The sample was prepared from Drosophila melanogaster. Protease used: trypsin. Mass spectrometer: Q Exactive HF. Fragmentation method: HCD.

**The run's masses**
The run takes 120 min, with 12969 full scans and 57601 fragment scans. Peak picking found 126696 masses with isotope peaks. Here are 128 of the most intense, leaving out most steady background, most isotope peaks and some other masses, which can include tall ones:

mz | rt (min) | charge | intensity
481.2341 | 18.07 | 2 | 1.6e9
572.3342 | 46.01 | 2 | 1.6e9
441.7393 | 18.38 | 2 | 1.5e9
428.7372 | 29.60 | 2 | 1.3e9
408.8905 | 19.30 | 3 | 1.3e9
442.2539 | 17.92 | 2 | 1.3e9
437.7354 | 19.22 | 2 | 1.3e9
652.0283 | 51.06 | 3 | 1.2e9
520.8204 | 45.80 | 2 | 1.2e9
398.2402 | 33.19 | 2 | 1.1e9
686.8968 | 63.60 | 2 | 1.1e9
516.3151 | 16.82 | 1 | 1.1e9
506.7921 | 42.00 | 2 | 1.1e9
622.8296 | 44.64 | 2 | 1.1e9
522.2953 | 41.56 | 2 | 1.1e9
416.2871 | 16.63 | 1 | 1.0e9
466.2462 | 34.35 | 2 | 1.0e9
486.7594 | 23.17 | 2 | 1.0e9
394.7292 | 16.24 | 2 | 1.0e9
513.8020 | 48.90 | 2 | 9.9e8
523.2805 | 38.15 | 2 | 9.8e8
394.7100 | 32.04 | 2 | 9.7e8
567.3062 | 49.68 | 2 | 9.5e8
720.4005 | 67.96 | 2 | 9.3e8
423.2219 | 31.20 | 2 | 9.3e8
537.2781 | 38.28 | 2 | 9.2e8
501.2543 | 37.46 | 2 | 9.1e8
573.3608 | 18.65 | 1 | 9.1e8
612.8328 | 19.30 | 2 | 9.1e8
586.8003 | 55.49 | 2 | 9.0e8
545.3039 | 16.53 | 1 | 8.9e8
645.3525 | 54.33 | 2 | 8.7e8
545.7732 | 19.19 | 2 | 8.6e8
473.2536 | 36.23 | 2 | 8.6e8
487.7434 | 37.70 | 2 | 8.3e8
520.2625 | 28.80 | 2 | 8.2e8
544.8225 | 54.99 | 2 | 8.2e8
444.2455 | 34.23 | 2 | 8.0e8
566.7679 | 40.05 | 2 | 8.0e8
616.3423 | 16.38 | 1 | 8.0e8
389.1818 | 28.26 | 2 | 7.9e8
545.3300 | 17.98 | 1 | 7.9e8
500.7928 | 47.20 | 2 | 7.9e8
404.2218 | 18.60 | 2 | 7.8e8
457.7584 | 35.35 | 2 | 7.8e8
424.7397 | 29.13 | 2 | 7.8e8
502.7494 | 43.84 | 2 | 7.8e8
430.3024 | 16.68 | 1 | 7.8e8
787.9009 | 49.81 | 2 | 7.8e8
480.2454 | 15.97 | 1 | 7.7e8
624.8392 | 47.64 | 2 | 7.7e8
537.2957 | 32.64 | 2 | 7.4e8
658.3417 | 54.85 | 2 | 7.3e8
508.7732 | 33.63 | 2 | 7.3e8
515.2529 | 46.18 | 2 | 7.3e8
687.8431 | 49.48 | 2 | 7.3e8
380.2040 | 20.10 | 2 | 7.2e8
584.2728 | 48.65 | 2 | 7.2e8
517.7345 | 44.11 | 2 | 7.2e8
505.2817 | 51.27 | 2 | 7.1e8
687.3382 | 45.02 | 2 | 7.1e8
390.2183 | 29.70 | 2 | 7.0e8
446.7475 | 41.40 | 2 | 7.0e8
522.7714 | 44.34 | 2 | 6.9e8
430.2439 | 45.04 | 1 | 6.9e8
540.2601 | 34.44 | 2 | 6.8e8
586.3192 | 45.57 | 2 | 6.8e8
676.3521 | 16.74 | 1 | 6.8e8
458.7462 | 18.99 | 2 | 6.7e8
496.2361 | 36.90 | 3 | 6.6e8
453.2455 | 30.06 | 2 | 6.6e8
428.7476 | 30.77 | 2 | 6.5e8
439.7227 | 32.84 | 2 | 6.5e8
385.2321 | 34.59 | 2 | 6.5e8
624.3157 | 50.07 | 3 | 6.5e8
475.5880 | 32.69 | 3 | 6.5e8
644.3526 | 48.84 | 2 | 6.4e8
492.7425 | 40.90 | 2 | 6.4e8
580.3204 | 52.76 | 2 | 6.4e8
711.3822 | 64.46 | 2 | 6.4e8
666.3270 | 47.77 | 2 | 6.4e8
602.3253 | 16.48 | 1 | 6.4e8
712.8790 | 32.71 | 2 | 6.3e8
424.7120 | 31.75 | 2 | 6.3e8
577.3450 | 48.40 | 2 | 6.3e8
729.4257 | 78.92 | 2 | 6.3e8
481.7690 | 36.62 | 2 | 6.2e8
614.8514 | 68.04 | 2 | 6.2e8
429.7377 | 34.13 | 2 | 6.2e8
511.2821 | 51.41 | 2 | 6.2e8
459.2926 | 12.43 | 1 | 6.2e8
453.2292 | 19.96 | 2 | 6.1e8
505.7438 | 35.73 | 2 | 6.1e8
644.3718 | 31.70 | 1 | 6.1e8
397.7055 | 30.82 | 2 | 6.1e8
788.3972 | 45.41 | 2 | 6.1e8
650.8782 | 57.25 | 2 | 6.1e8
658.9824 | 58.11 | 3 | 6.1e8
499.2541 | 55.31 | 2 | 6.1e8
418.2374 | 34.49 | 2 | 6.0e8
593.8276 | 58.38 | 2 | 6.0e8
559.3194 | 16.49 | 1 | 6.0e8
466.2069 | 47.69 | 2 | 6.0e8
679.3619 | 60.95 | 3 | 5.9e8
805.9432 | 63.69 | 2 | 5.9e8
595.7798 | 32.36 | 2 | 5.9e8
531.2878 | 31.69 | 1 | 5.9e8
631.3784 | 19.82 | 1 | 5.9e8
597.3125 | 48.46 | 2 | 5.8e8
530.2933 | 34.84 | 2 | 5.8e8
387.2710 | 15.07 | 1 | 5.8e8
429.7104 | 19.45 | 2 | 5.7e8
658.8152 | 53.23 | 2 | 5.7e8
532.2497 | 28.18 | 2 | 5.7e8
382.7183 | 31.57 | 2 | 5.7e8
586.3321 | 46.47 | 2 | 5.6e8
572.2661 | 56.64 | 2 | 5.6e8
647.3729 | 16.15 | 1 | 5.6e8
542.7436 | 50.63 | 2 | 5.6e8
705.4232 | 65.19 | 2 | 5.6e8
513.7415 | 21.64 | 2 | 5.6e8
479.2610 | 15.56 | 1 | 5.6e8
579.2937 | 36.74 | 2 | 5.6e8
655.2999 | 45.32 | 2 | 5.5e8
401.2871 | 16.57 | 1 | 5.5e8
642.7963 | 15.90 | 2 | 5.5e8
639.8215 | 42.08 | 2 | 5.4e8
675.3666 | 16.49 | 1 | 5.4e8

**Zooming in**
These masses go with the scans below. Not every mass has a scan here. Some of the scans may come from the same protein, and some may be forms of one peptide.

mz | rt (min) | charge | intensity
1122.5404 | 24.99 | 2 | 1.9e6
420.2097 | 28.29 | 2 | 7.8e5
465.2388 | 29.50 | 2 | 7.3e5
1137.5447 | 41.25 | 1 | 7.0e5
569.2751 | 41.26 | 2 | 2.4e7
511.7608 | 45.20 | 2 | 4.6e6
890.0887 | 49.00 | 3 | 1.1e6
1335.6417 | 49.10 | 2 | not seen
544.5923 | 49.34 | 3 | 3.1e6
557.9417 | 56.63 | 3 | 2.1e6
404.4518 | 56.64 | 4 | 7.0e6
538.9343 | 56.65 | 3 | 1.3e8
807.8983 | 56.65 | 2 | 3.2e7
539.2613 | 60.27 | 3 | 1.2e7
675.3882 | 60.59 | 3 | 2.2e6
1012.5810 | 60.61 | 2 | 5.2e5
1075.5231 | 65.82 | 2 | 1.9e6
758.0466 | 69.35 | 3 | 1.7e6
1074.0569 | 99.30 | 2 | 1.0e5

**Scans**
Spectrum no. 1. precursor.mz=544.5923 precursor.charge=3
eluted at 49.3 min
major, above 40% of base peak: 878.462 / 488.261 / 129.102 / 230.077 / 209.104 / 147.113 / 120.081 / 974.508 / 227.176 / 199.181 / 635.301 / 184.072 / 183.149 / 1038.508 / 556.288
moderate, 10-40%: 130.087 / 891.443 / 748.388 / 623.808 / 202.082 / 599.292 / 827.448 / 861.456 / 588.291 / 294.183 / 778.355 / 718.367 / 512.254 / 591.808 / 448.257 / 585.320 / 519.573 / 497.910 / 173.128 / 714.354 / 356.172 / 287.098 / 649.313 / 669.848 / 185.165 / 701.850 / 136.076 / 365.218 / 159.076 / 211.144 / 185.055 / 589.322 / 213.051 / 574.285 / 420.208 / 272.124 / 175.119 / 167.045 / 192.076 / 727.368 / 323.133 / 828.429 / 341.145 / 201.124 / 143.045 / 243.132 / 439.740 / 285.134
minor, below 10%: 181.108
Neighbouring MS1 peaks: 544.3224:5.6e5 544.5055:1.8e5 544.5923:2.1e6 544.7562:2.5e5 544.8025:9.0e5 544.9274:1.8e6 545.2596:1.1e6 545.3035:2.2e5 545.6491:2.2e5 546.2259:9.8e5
Peak assignments:
y1	147.11
y2	294.18
y3	365.22
y4	512.25
y5	649.31
y6	778.36
y7	891.44
y8	1038.51
y9 2+	588.29
y10 2+	623.81
y12 2+	701.85
b2	230.08
b3	287.10
y1-H2O	129.10
y1-NH3	130.09
y4-CH4SO	448.26
y6-CH4SO	714.35
y8-CH4SO	974.51
y9-CH4SO 2+	556.29
y10-CH4SO 2+	591.81
y12-CH4SO 2+	669.85
b2-NH3	213.05
a2	202.08
int(N[+0.9840]GV)	272.12
int(AHF)	356.17
immonium F	120.08
Call: NN[+0.9840]GVAHFLEHM[+15.9949]AFK 75%; else N[+0.9840]NGVAHFLEHM[+15.9949]AFK 20%
From: Mitochondrial-processing peptidase subunit beta (UQCR-C1, Q9VFF0)

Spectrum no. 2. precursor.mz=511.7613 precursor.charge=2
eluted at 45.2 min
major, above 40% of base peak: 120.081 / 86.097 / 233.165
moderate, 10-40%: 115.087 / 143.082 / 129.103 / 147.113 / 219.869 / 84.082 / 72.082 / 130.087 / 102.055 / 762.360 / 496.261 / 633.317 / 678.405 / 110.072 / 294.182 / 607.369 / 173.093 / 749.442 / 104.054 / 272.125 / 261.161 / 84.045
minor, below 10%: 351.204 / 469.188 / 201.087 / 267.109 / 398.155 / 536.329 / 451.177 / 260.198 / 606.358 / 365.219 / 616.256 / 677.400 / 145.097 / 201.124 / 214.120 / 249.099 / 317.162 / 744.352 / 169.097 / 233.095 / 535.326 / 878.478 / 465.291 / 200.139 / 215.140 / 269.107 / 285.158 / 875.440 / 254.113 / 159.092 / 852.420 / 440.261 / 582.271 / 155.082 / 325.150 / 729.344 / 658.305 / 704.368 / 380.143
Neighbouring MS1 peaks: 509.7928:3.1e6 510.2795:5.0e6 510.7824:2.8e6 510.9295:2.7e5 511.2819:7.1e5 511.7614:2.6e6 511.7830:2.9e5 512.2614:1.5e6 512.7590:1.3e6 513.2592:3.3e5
Peak assignments:
y1	147.11
y2	294.18
y3	365.22
y4	496.26
y5	633.32
y5 2+	317.16
y6	762.36
y7	875.44
b2	261.16
b5	658.31
b6	729.34
y1-H2O	129.10
y1-NH3	130.09
y6-H2O	744.35
a2	233.17
int(EH-H2O)	249.10
int(EH)	267.11
int(HM)	269.11
int(EHMA)	469.19
immonium E-H2O	84.05
immonium K-NH3	84.08
immonium L/I	86.10
immonium E	102.06
immonium M	104.05
immonium H	110.07
immonium F	120.08
Call: FLEHMAFK 99%
From: Mitochondrial-processing peptidase subunit beta (UQCR-C1, Q9VFF0)

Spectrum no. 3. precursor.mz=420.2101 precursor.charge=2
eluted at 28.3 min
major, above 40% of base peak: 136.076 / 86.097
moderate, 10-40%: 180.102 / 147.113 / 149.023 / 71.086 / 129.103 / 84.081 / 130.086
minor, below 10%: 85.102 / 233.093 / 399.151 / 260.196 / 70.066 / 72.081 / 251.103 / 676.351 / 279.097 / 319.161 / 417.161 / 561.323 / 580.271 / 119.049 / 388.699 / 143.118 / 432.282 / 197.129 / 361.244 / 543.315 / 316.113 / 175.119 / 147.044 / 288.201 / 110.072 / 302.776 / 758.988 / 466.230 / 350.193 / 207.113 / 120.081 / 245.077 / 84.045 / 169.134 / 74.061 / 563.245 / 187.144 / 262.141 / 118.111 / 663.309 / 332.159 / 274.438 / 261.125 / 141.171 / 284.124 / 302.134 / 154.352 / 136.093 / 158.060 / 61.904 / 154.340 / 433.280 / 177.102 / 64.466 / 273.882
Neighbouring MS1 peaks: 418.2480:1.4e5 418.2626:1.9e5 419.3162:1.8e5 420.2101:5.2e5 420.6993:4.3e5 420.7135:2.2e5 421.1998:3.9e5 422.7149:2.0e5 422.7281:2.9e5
Peak assignments:
y1	147.11
y2	260.20
y3	361.24
y4	432.28
y5	561.32
y6	676.35
b2	279.10
y1-H2O	129.10
y1-NH3	130.09
y5-H2O	543.32
a2	251.10
int(DE)	245.08
int(EAT-H2O)	284.12
int(EAT)	302.13
int(DEA)	316.11
int(DEAT)	417.16
immonium T	74.06
immonium E-H2O	84.05
immonium K-NH3	84.08
immonium L/I	86.10
immonium Y	136.08
Call: YDEATIK 99%
From: Uncharacterized protein, isoform A (Dmel\CG7646, Q9VW66)

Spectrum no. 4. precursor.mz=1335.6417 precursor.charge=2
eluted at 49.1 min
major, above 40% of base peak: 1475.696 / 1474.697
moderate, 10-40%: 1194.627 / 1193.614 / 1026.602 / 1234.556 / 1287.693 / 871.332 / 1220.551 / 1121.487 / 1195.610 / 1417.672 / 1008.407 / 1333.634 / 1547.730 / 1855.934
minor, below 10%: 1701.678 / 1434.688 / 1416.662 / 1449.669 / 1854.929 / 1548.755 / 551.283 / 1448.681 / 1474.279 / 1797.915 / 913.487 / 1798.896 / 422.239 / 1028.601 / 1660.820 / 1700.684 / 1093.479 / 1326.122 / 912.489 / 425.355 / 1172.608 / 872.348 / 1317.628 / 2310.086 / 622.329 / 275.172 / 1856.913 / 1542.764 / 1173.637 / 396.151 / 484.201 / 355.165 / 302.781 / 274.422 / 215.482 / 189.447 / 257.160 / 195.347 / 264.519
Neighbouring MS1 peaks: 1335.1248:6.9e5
Peak assignments:
y2	275.17
y3	422.24
y4	551.28
y5	622.33
y10	1234.56
y12	1448.68
y14	1660.82
y15	1797.92
b3	396.15
b8	871.33
b9	1008.41
b10	1121.49
b11	1220.55
b12	1333.63
b13	1434.69
y2-H2O	257.16
b13-H2O	1416.66
prec-NH3 2+	1326.12
int(PEQE)	484.20
b13-H2O M+1	1417.67
Call: HEETSTADHIVLTPEQEEAEFQK selected as M+2 90%
From: Small ribosomal subunit protein mS26 (mRpS26, Q9VVN2)

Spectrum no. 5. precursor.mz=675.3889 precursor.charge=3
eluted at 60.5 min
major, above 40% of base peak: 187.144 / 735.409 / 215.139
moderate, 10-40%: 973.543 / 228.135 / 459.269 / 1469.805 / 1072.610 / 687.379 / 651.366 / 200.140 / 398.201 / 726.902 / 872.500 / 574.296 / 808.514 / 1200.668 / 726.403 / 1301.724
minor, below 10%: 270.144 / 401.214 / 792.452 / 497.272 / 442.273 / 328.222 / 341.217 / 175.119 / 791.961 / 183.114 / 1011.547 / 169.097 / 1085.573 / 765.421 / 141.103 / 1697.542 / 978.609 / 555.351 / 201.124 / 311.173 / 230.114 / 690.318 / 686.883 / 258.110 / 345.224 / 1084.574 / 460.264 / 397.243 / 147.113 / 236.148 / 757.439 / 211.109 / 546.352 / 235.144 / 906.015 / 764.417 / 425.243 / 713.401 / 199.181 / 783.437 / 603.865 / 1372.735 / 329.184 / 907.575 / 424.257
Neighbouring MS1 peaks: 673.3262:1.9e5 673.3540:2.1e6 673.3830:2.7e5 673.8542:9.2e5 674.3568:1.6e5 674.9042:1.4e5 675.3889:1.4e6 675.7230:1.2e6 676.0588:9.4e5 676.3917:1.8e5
Peak assignments:
y1	175.12
y3	345.22
y4	459.27
y5	574.30
y6	687.38
y7	872.50
y8	973.54
y9	1072.61
y10	1200.67
y11	1301.72
y11 2+	651.37
y12	1372.74
y12 2+	686.88
y13	1469.81
y13 2+	735.41
y14 2+	791.96
b2	215.14
b3	328.22
b4	442.27
b5	555.35
b14 2+	783.44
y13-H2O 2+	726.40
y13-NH3 2+	726.90
b4-H2O	424.26
b4-NH3	425.24
a2	187.14
int(PA-CO)	141.10
int(PA)	169.10
int(VT-H2O)	183.11
int(LN-CO)	200.14
int(VT)	201.12
int(LN)	228.14
int(TQ)	230.11
int(PAT)	270.14
int(TQV-H2O)	311.17
int(TQV)	329.18
int(LLN)	341.22
int(PATQ)	398.20
int(PATQV)	497.27
Call: TLLNIPATQVTK[+57.0215]LDNGLR 90%
From: Mitochondrial-processing peptidase subunit beta (UQCR-C1, Q9VFF0)

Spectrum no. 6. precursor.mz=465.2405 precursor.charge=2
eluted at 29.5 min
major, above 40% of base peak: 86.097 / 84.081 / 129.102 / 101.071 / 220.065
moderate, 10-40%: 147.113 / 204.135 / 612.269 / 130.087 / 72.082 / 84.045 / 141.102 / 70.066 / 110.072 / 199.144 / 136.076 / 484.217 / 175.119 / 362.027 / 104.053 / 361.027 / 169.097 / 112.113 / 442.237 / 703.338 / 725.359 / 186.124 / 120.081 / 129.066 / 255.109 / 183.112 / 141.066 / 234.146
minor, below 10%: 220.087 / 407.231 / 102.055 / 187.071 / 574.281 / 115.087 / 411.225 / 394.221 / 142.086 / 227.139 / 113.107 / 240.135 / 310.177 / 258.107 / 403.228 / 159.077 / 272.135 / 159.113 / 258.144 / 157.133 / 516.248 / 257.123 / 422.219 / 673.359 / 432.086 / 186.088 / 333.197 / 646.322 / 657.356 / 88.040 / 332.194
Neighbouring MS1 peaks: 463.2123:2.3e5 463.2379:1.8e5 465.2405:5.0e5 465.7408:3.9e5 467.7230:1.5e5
Peak assignments:
y1	147.11
y2	310.18
y3	411.23
y4	574.28
y5	673.36
b2	129.07
b3	257.12
y1-H2O	129.10
y1-NH3	130.09
a2	101.07
immonium V	72.08
immonium Q-NH3	84.05
immonium K-NH3	84.08
immonium Y	136.08
Call: AGQVYTYK 99%
From: GEO07678p1 (Npc2b, Q9VFN7)

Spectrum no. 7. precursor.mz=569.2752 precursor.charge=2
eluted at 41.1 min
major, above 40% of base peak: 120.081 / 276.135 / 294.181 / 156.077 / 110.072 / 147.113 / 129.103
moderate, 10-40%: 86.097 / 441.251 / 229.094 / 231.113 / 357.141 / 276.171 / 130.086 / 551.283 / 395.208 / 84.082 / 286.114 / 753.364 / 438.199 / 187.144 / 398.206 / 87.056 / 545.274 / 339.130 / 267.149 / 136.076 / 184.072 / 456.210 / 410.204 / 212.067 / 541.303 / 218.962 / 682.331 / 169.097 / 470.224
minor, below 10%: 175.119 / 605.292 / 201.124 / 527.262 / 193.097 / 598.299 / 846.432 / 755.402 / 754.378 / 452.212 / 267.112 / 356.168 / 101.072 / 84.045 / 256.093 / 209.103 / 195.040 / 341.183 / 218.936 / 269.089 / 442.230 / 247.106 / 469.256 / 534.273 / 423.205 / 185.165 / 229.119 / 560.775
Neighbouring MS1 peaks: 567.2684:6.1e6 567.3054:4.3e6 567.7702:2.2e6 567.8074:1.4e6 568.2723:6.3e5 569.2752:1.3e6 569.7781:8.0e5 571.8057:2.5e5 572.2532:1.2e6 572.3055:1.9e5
Peak assignments:
y1	156.08
y3	398.21
y4	545.27
y5	682.33
y6	753.36
b2	229.09
b3	286.11
y2-H2O	267.11
y4-H2O	527.26
b2-NH3	212.07
b3-NH3	269.09
a1	87.06
int(AHFL)	469.26
immonium E-H2O	84.05
immonium L/I	86.10
immonium H	110.07
immonium F	120.08
Call: NNGVAHFLEH 99%
From: Mitochondrial-processing peptidase subunit beta (UQCR-C1, Q9VFF0)

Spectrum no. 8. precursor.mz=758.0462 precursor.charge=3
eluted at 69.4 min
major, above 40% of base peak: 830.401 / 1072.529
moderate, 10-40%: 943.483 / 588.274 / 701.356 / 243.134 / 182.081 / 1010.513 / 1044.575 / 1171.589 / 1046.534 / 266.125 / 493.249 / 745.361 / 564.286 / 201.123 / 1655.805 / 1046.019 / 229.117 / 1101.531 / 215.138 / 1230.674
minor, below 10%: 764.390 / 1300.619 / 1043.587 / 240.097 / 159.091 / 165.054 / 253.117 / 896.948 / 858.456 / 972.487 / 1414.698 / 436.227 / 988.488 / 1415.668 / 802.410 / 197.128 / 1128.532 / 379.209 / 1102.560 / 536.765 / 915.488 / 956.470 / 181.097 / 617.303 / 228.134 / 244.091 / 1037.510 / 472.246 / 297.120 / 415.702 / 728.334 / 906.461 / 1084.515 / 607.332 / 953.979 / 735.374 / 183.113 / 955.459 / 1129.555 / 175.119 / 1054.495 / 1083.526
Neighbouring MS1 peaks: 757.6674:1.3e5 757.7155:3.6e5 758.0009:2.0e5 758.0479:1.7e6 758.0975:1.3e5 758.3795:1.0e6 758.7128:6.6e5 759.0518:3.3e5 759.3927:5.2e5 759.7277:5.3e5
Peak assignments:
y1	182.08
y2	253.12
y5	617.30
y7	745.36
y8	858.46
y9	972.49
y10	1101.53
b5	588.27
b6	701.36
b7	830.40
b7 2+	415.70
b8	943.48
b8 2+	472.25
b9	1072.53
b9 2+	536.77
b10	1171.59
b11	1300.62
b12	1414.70
b13 2+	764.39
b15	1655.81
b16 2+	896.95
b18 2+	1010.51
b19 2+	1046.02
y7-NH3	728.33
y9-NH3	955.46
y10-H2O	1083.53
y10-NH3	1084.52
b19-NH3 2+	1037.51
a8	915.49
int(DL-CO)	201.12
int(LE-CO)	215.14
int(NL)	228.13
int(DL)	229.12
int(LE)	243.13
int(EN)	244.09
int(GAH)	266.13
int(LGAH)	379.21
int(AHLN)	436.23
y9-NH3 M+1	956.47
Call: RSQTDLELEVENLGAHLNAY 99%
From: Mitochondrial-processing peptidase subunit beta (UQCR-C1, Q9VFF0)

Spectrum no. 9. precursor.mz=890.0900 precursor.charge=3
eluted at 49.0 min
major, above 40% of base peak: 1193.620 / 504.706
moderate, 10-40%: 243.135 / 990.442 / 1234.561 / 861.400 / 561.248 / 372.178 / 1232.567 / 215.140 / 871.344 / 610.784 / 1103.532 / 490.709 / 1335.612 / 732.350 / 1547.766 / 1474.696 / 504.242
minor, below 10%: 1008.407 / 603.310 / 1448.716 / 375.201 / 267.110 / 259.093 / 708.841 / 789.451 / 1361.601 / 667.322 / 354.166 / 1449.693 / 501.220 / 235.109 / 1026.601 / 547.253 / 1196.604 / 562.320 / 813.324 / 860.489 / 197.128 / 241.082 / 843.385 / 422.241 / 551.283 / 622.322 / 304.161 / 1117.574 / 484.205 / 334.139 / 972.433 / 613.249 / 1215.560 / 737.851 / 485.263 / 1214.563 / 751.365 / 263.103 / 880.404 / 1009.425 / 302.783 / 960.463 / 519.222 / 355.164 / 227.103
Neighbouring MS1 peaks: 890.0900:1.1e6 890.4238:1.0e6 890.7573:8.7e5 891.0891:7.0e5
Peak assignments:
y3	422.24
y4	551.28
y5	622.32
y6	751.37
y7	880.40
y10	1234.56
y11	1335.61
y13	1547.77
b2	267.11
b8	871.34
b9	1008.41
b9 2+	504.71
b10 2+	561.25
b11 2+	610.78
b12 2+	667.32
b6-H2O 2+	334.14
b13-H2O 2+	708.84
int(PEQ)	355.16
int(PEQE)	484.21
int(PEQEE)	613.25
Call: HEETSTADHIVLTPEQEEAEFQK 90%
From: Small ribosomal subunit protein mS26 (mRpS26, Q9VVN2)

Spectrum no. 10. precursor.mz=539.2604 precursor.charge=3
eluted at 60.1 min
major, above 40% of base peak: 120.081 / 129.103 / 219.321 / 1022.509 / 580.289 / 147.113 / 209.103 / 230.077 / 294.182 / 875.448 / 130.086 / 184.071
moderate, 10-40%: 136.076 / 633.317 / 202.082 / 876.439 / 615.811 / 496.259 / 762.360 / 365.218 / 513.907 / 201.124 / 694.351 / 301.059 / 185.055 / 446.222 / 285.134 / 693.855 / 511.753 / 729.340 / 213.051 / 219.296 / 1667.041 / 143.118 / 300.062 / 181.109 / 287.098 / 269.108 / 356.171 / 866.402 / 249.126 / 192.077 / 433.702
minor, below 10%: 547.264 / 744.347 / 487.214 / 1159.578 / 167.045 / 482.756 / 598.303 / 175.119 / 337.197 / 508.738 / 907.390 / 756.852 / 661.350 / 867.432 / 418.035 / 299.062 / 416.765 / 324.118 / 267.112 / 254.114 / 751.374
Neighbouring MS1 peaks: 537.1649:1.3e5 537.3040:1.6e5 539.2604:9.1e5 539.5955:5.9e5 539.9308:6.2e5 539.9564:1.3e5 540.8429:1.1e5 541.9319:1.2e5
Against scan 2, the neutral mass is about 593.25 Da heavier. Recurring here: scan 2's y1, y2, y3, y4, y5, y6 and y7.
Peak assignments:
y1	147.11
y2	294.18
y3	365.22
y4	496.26
y5	633.32
y6	762.36
y7	875.45
y8	1022.51
y9	1159.58
y9 2+	580.29
y10 2+	615.81
y12 2+	693.86
b2	230.08
b3	287.10
y1-H2O	129.10
y1-NH3	130.09
y6-H2O	744.35
b2-NH3	213.05
a2	202.08
int(AH-CO)	181.11
int(AH)	209.10
int(HM)	269.11
int(HF)	285.13
int(AHF)	356.17
int(HMAF)	487.21
immonium F	120.08
Call: NN[+0.9840]GVAHFLEHMAFK 90%; else N[+0.9840]NGVAHFLEHMAFK 5%
From: Mitochondrial-processing peptidase subunit beta (UQCR-C1, Q9VFF0)

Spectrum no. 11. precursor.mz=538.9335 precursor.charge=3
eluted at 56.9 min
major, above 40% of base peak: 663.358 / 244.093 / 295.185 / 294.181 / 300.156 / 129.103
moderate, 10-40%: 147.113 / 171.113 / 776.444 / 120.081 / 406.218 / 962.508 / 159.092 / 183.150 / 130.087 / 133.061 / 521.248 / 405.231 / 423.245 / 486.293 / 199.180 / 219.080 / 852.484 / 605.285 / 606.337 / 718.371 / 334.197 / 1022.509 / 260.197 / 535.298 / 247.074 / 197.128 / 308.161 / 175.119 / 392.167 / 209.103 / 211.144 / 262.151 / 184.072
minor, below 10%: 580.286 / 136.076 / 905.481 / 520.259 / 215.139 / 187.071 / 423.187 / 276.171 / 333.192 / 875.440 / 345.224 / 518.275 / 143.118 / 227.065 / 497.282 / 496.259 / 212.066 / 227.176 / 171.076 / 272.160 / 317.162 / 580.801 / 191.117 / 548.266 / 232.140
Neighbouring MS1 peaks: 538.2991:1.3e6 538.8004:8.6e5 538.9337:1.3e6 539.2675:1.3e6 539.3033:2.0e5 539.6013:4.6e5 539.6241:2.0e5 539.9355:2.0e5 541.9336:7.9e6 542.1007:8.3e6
Against scan 10, this peptide measures about 0.98 Da lighter. Shared peaks include that scan's y1, y2, y4, y7, y8 and y9 2+.
Peak assignments:
y1	147.11
y2	294.18
y4	496.26
y5 2+	317.16
y7	875.44
y8	1022.51
y9 2+	580.29
y1-H2O	129.10
y1-NH3	130.09
y2-H2O	276.17
b2-NH3	212.07
immonium F	120.08
Call: NNGVAHFLEHMAFK 99%
From: Mitochondrial-processing peptidase subunit beta (UQCR-C1, Q9VFF0)

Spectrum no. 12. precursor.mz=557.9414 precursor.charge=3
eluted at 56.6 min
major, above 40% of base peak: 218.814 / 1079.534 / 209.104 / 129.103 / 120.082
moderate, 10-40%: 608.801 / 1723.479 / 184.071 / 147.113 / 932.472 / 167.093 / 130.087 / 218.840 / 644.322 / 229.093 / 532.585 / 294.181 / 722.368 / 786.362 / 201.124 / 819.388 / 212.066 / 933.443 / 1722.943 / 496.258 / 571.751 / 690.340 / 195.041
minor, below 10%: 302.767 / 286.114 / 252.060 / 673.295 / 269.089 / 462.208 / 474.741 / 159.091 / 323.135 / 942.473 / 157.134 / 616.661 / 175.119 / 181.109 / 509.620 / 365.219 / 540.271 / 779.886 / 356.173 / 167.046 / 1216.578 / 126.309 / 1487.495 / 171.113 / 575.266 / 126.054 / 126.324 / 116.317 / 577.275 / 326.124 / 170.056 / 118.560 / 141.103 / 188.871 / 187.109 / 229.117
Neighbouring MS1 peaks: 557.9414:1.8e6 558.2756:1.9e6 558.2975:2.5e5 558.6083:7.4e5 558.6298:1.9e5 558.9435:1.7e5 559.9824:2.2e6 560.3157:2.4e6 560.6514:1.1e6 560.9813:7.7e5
Against scan 11, this peptide measures about 57.02 Da heavier. Recurring here: scan 11's y1, y2 and y4. Shifted by that mass, divided by the ion's charge: that scan's y7 to 932.47, y8 to 1079.53, y9 2+ to 608.80.
Peak assignments:
y1	147.11
y2	294.18
y3	365.22
y4	496.26
y5	690.34
y6	819.39
y7	932.47
y8	1079.53
y8 2+	540.27
y9	1216.58
y9 2+	608.80
y10 2+	644.32
y12 2+	722.37
b2	229.09
b3	286.11
y1-H2O	129.10
y1-NH3	130.09
b2-NH3	212.07
b3-NH3	269.09
b6-H2O	575.27
int(AHF)	356.17
immonium F	120.08
Call: NNGVAHFLEH[+57.0215]MAFK 90%
From: Mitochondrial-processing peptidase subunit beta (UQCR-C1, Q9VFF0)

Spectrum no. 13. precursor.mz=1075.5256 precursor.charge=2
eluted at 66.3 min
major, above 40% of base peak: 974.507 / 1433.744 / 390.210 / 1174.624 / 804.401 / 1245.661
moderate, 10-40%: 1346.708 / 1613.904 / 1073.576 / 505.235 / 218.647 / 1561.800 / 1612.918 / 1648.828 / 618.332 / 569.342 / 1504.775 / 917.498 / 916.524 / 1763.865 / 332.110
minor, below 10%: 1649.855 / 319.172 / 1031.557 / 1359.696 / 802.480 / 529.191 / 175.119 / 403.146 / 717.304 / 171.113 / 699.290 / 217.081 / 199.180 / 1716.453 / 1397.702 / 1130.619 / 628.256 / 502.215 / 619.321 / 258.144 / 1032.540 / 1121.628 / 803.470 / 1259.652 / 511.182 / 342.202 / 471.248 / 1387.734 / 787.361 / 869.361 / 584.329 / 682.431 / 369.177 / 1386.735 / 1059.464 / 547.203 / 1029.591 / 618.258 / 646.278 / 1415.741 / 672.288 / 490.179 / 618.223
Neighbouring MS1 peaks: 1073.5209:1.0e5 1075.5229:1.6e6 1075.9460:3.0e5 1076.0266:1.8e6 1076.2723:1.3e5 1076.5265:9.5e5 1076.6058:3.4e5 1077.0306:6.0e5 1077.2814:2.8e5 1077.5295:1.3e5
Peak assignments:
y1	175.12
y3	319.17
y4	390.21
y5	505.24
y7	804.40
y9	974.51
y10	1073.58
y11	1174.62
y12	1245.66
y13	1346.71
y14	1433.74
y15	1504.78
y16	1561.80
y17	1648.83
y18	1763.87
b2	171.11
b3	258.14
b5	502.22
b8	717.30
y14-H2O	1415.74
b4-H2O	369.18
b7-H2O	628.26
b8-H2O	699.29
b12-H2O	1059.46
int(SE)	217.08
int(SED)	332.11
int(ASED)	403.15
Call: VASEDSGASTATVGLWIDAGSR 99%
From: Mitochondrial-processing peptidase subunit beta (UQCR-C1, Q9VFF0)

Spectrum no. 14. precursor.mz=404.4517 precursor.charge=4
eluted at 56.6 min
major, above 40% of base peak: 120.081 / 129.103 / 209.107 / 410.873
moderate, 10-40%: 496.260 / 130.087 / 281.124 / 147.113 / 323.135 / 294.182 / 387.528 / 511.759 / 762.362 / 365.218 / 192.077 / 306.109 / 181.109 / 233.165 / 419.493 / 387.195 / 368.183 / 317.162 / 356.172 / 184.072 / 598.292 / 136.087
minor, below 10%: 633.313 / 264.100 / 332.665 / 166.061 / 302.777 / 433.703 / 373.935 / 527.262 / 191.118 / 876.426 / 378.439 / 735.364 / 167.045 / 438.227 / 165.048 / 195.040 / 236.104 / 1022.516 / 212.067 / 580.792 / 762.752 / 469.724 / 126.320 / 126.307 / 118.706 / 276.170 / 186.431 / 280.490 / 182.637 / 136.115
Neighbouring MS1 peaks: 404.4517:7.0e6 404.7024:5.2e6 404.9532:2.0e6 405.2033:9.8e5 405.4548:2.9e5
Same neutral mass as scan 11, in a different charge state and at about the same time. The peaks in common include scan 11's y1, y2, y4, y5 2+ and y8.
Peak assignments:
y1	147.11
y2	294.18
y3	365.22
y4	496.26
y5	633.31
y5 2+	317.16
y6	762.36
y7 2+	438.23
y8	1022.52
y8 2+	511.76
y9 3+	387.20
y10 3+	410.87
y1-H2O	129.10
y1-NH3	130.09
y2-H2O	276.17
b2-NH3	212.07
int(AHF)	356.17
int(HFLE)	527.26
immonium F	120.08
y9 3+ M+1	387.53
Call: NNGVAHFLEHMAFK 99%
From: Mitochondrial-processing peptidase subunit beta (UQCR-C1, Q9VFF0)

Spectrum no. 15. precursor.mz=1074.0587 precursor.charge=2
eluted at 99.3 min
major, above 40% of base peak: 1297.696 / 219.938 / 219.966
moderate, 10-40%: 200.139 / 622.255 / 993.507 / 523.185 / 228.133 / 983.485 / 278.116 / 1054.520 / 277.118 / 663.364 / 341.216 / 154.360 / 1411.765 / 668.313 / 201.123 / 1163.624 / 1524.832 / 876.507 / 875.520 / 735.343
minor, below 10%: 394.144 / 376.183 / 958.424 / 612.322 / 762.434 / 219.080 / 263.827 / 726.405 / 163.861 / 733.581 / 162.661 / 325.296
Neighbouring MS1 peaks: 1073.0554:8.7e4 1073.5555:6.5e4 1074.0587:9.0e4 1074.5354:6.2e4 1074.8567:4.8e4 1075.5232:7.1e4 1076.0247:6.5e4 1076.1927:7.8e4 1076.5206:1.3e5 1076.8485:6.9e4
Peak assignments:
y12	1297.70
y14 2+	762.43
b3	394.14
b4	523.19
b5	622.26
b6	735.34
a2	219.08
int(PAMQAI)	612.32
Call: DMFEVLLPAMQAILEEAPK selected as M+2 75%
From: RE21427p (CG32195-RA, C7LAD5), if the peptide is right

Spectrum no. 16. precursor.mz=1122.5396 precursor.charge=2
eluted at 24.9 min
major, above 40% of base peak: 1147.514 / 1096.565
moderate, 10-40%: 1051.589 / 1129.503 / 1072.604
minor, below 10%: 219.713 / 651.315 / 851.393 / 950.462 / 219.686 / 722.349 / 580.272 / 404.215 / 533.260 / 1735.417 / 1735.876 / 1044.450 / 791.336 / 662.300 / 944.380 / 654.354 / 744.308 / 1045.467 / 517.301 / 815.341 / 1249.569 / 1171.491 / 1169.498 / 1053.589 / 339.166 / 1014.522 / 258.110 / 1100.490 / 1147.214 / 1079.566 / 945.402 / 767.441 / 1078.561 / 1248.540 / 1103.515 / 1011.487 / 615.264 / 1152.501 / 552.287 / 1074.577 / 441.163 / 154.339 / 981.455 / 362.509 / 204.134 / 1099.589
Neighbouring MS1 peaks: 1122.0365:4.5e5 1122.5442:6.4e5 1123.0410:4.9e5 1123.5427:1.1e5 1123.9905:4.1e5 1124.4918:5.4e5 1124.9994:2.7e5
Peak assignments: none
Call: unassigned

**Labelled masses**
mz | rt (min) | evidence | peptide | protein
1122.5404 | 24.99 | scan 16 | no label | -
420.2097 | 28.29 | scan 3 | YDEATIK | Uncharacterized protein, isoform A (Q9VW66)
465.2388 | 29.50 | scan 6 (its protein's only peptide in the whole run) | AGQVYTYK | Npc2b (rests on one peptide)
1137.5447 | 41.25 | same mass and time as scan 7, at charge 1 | NNGVAHFLEH | UQCR-C1
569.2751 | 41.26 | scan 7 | NNGVAHFLEH | UQCR-C1
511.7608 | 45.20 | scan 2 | FLEHMAFK | UQCR-C1
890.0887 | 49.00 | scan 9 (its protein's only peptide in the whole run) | HEETSTADHIVLTPEQEEAEFQK | mRpS26 (rests on one peptide)
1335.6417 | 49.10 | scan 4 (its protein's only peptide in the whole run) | HEETSTADHIVLTPEQEEAEFQK selected as M+2 | mRpS26 (rests on one peptide)
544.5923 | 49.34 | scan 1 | NN[+0.9840]GVAHFLEHM[+15.9949]AFK (site uncertain) | UQCR-C1
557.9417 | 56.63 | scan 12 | NNGVAHFLEH[+57.0215]MAFK | UQCR-C1
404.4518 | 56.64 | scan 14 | NNGVAHFLEHMAFK | UQCR-C1
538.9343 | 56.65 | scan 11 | NNGVAHFLEHMAFK | UQCR-C1
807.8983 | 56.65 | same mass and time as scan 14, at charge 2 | NNGVAHFLEHMAFK | UQCR-C1
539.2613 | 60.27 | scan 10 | NN[+0.9840]GVAHFLEHMAFK (site uncertain) | UQCR-C1
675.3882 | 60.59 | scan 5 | TLLNIPATQVTK[+57.0215]LDNGLR | UQCR-C1
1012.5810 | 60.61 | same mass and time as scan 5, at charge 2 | TLLNIPATQVTK[+57.0215]LDNGLR | UQCR-C1
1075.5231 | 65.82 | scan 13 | VASEDSGASTATVGLWIDAGSR | UQCR-C1
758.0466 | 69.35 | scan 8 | RSQTDLELEVENLGAHLNAY | UQCR-C1
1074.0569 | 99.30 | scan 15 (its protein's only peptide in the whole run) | DMFEVLLPAMQAILEEAPK selected as M+2 (uncertain) | RE21427p (C7LAD5), if the peptide is right (rests on one peptide)

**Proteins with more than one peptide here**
- Scans 1, 2, 5, 7, 8, 10, 11, 12, 13 and 14: 6 peptides of Mitochondrial-processing peptidase subunit beta (UQCR-C1, Q9VFF0). These scans cover residues 34-73, 79-92 and 97-116 of its 470 residues.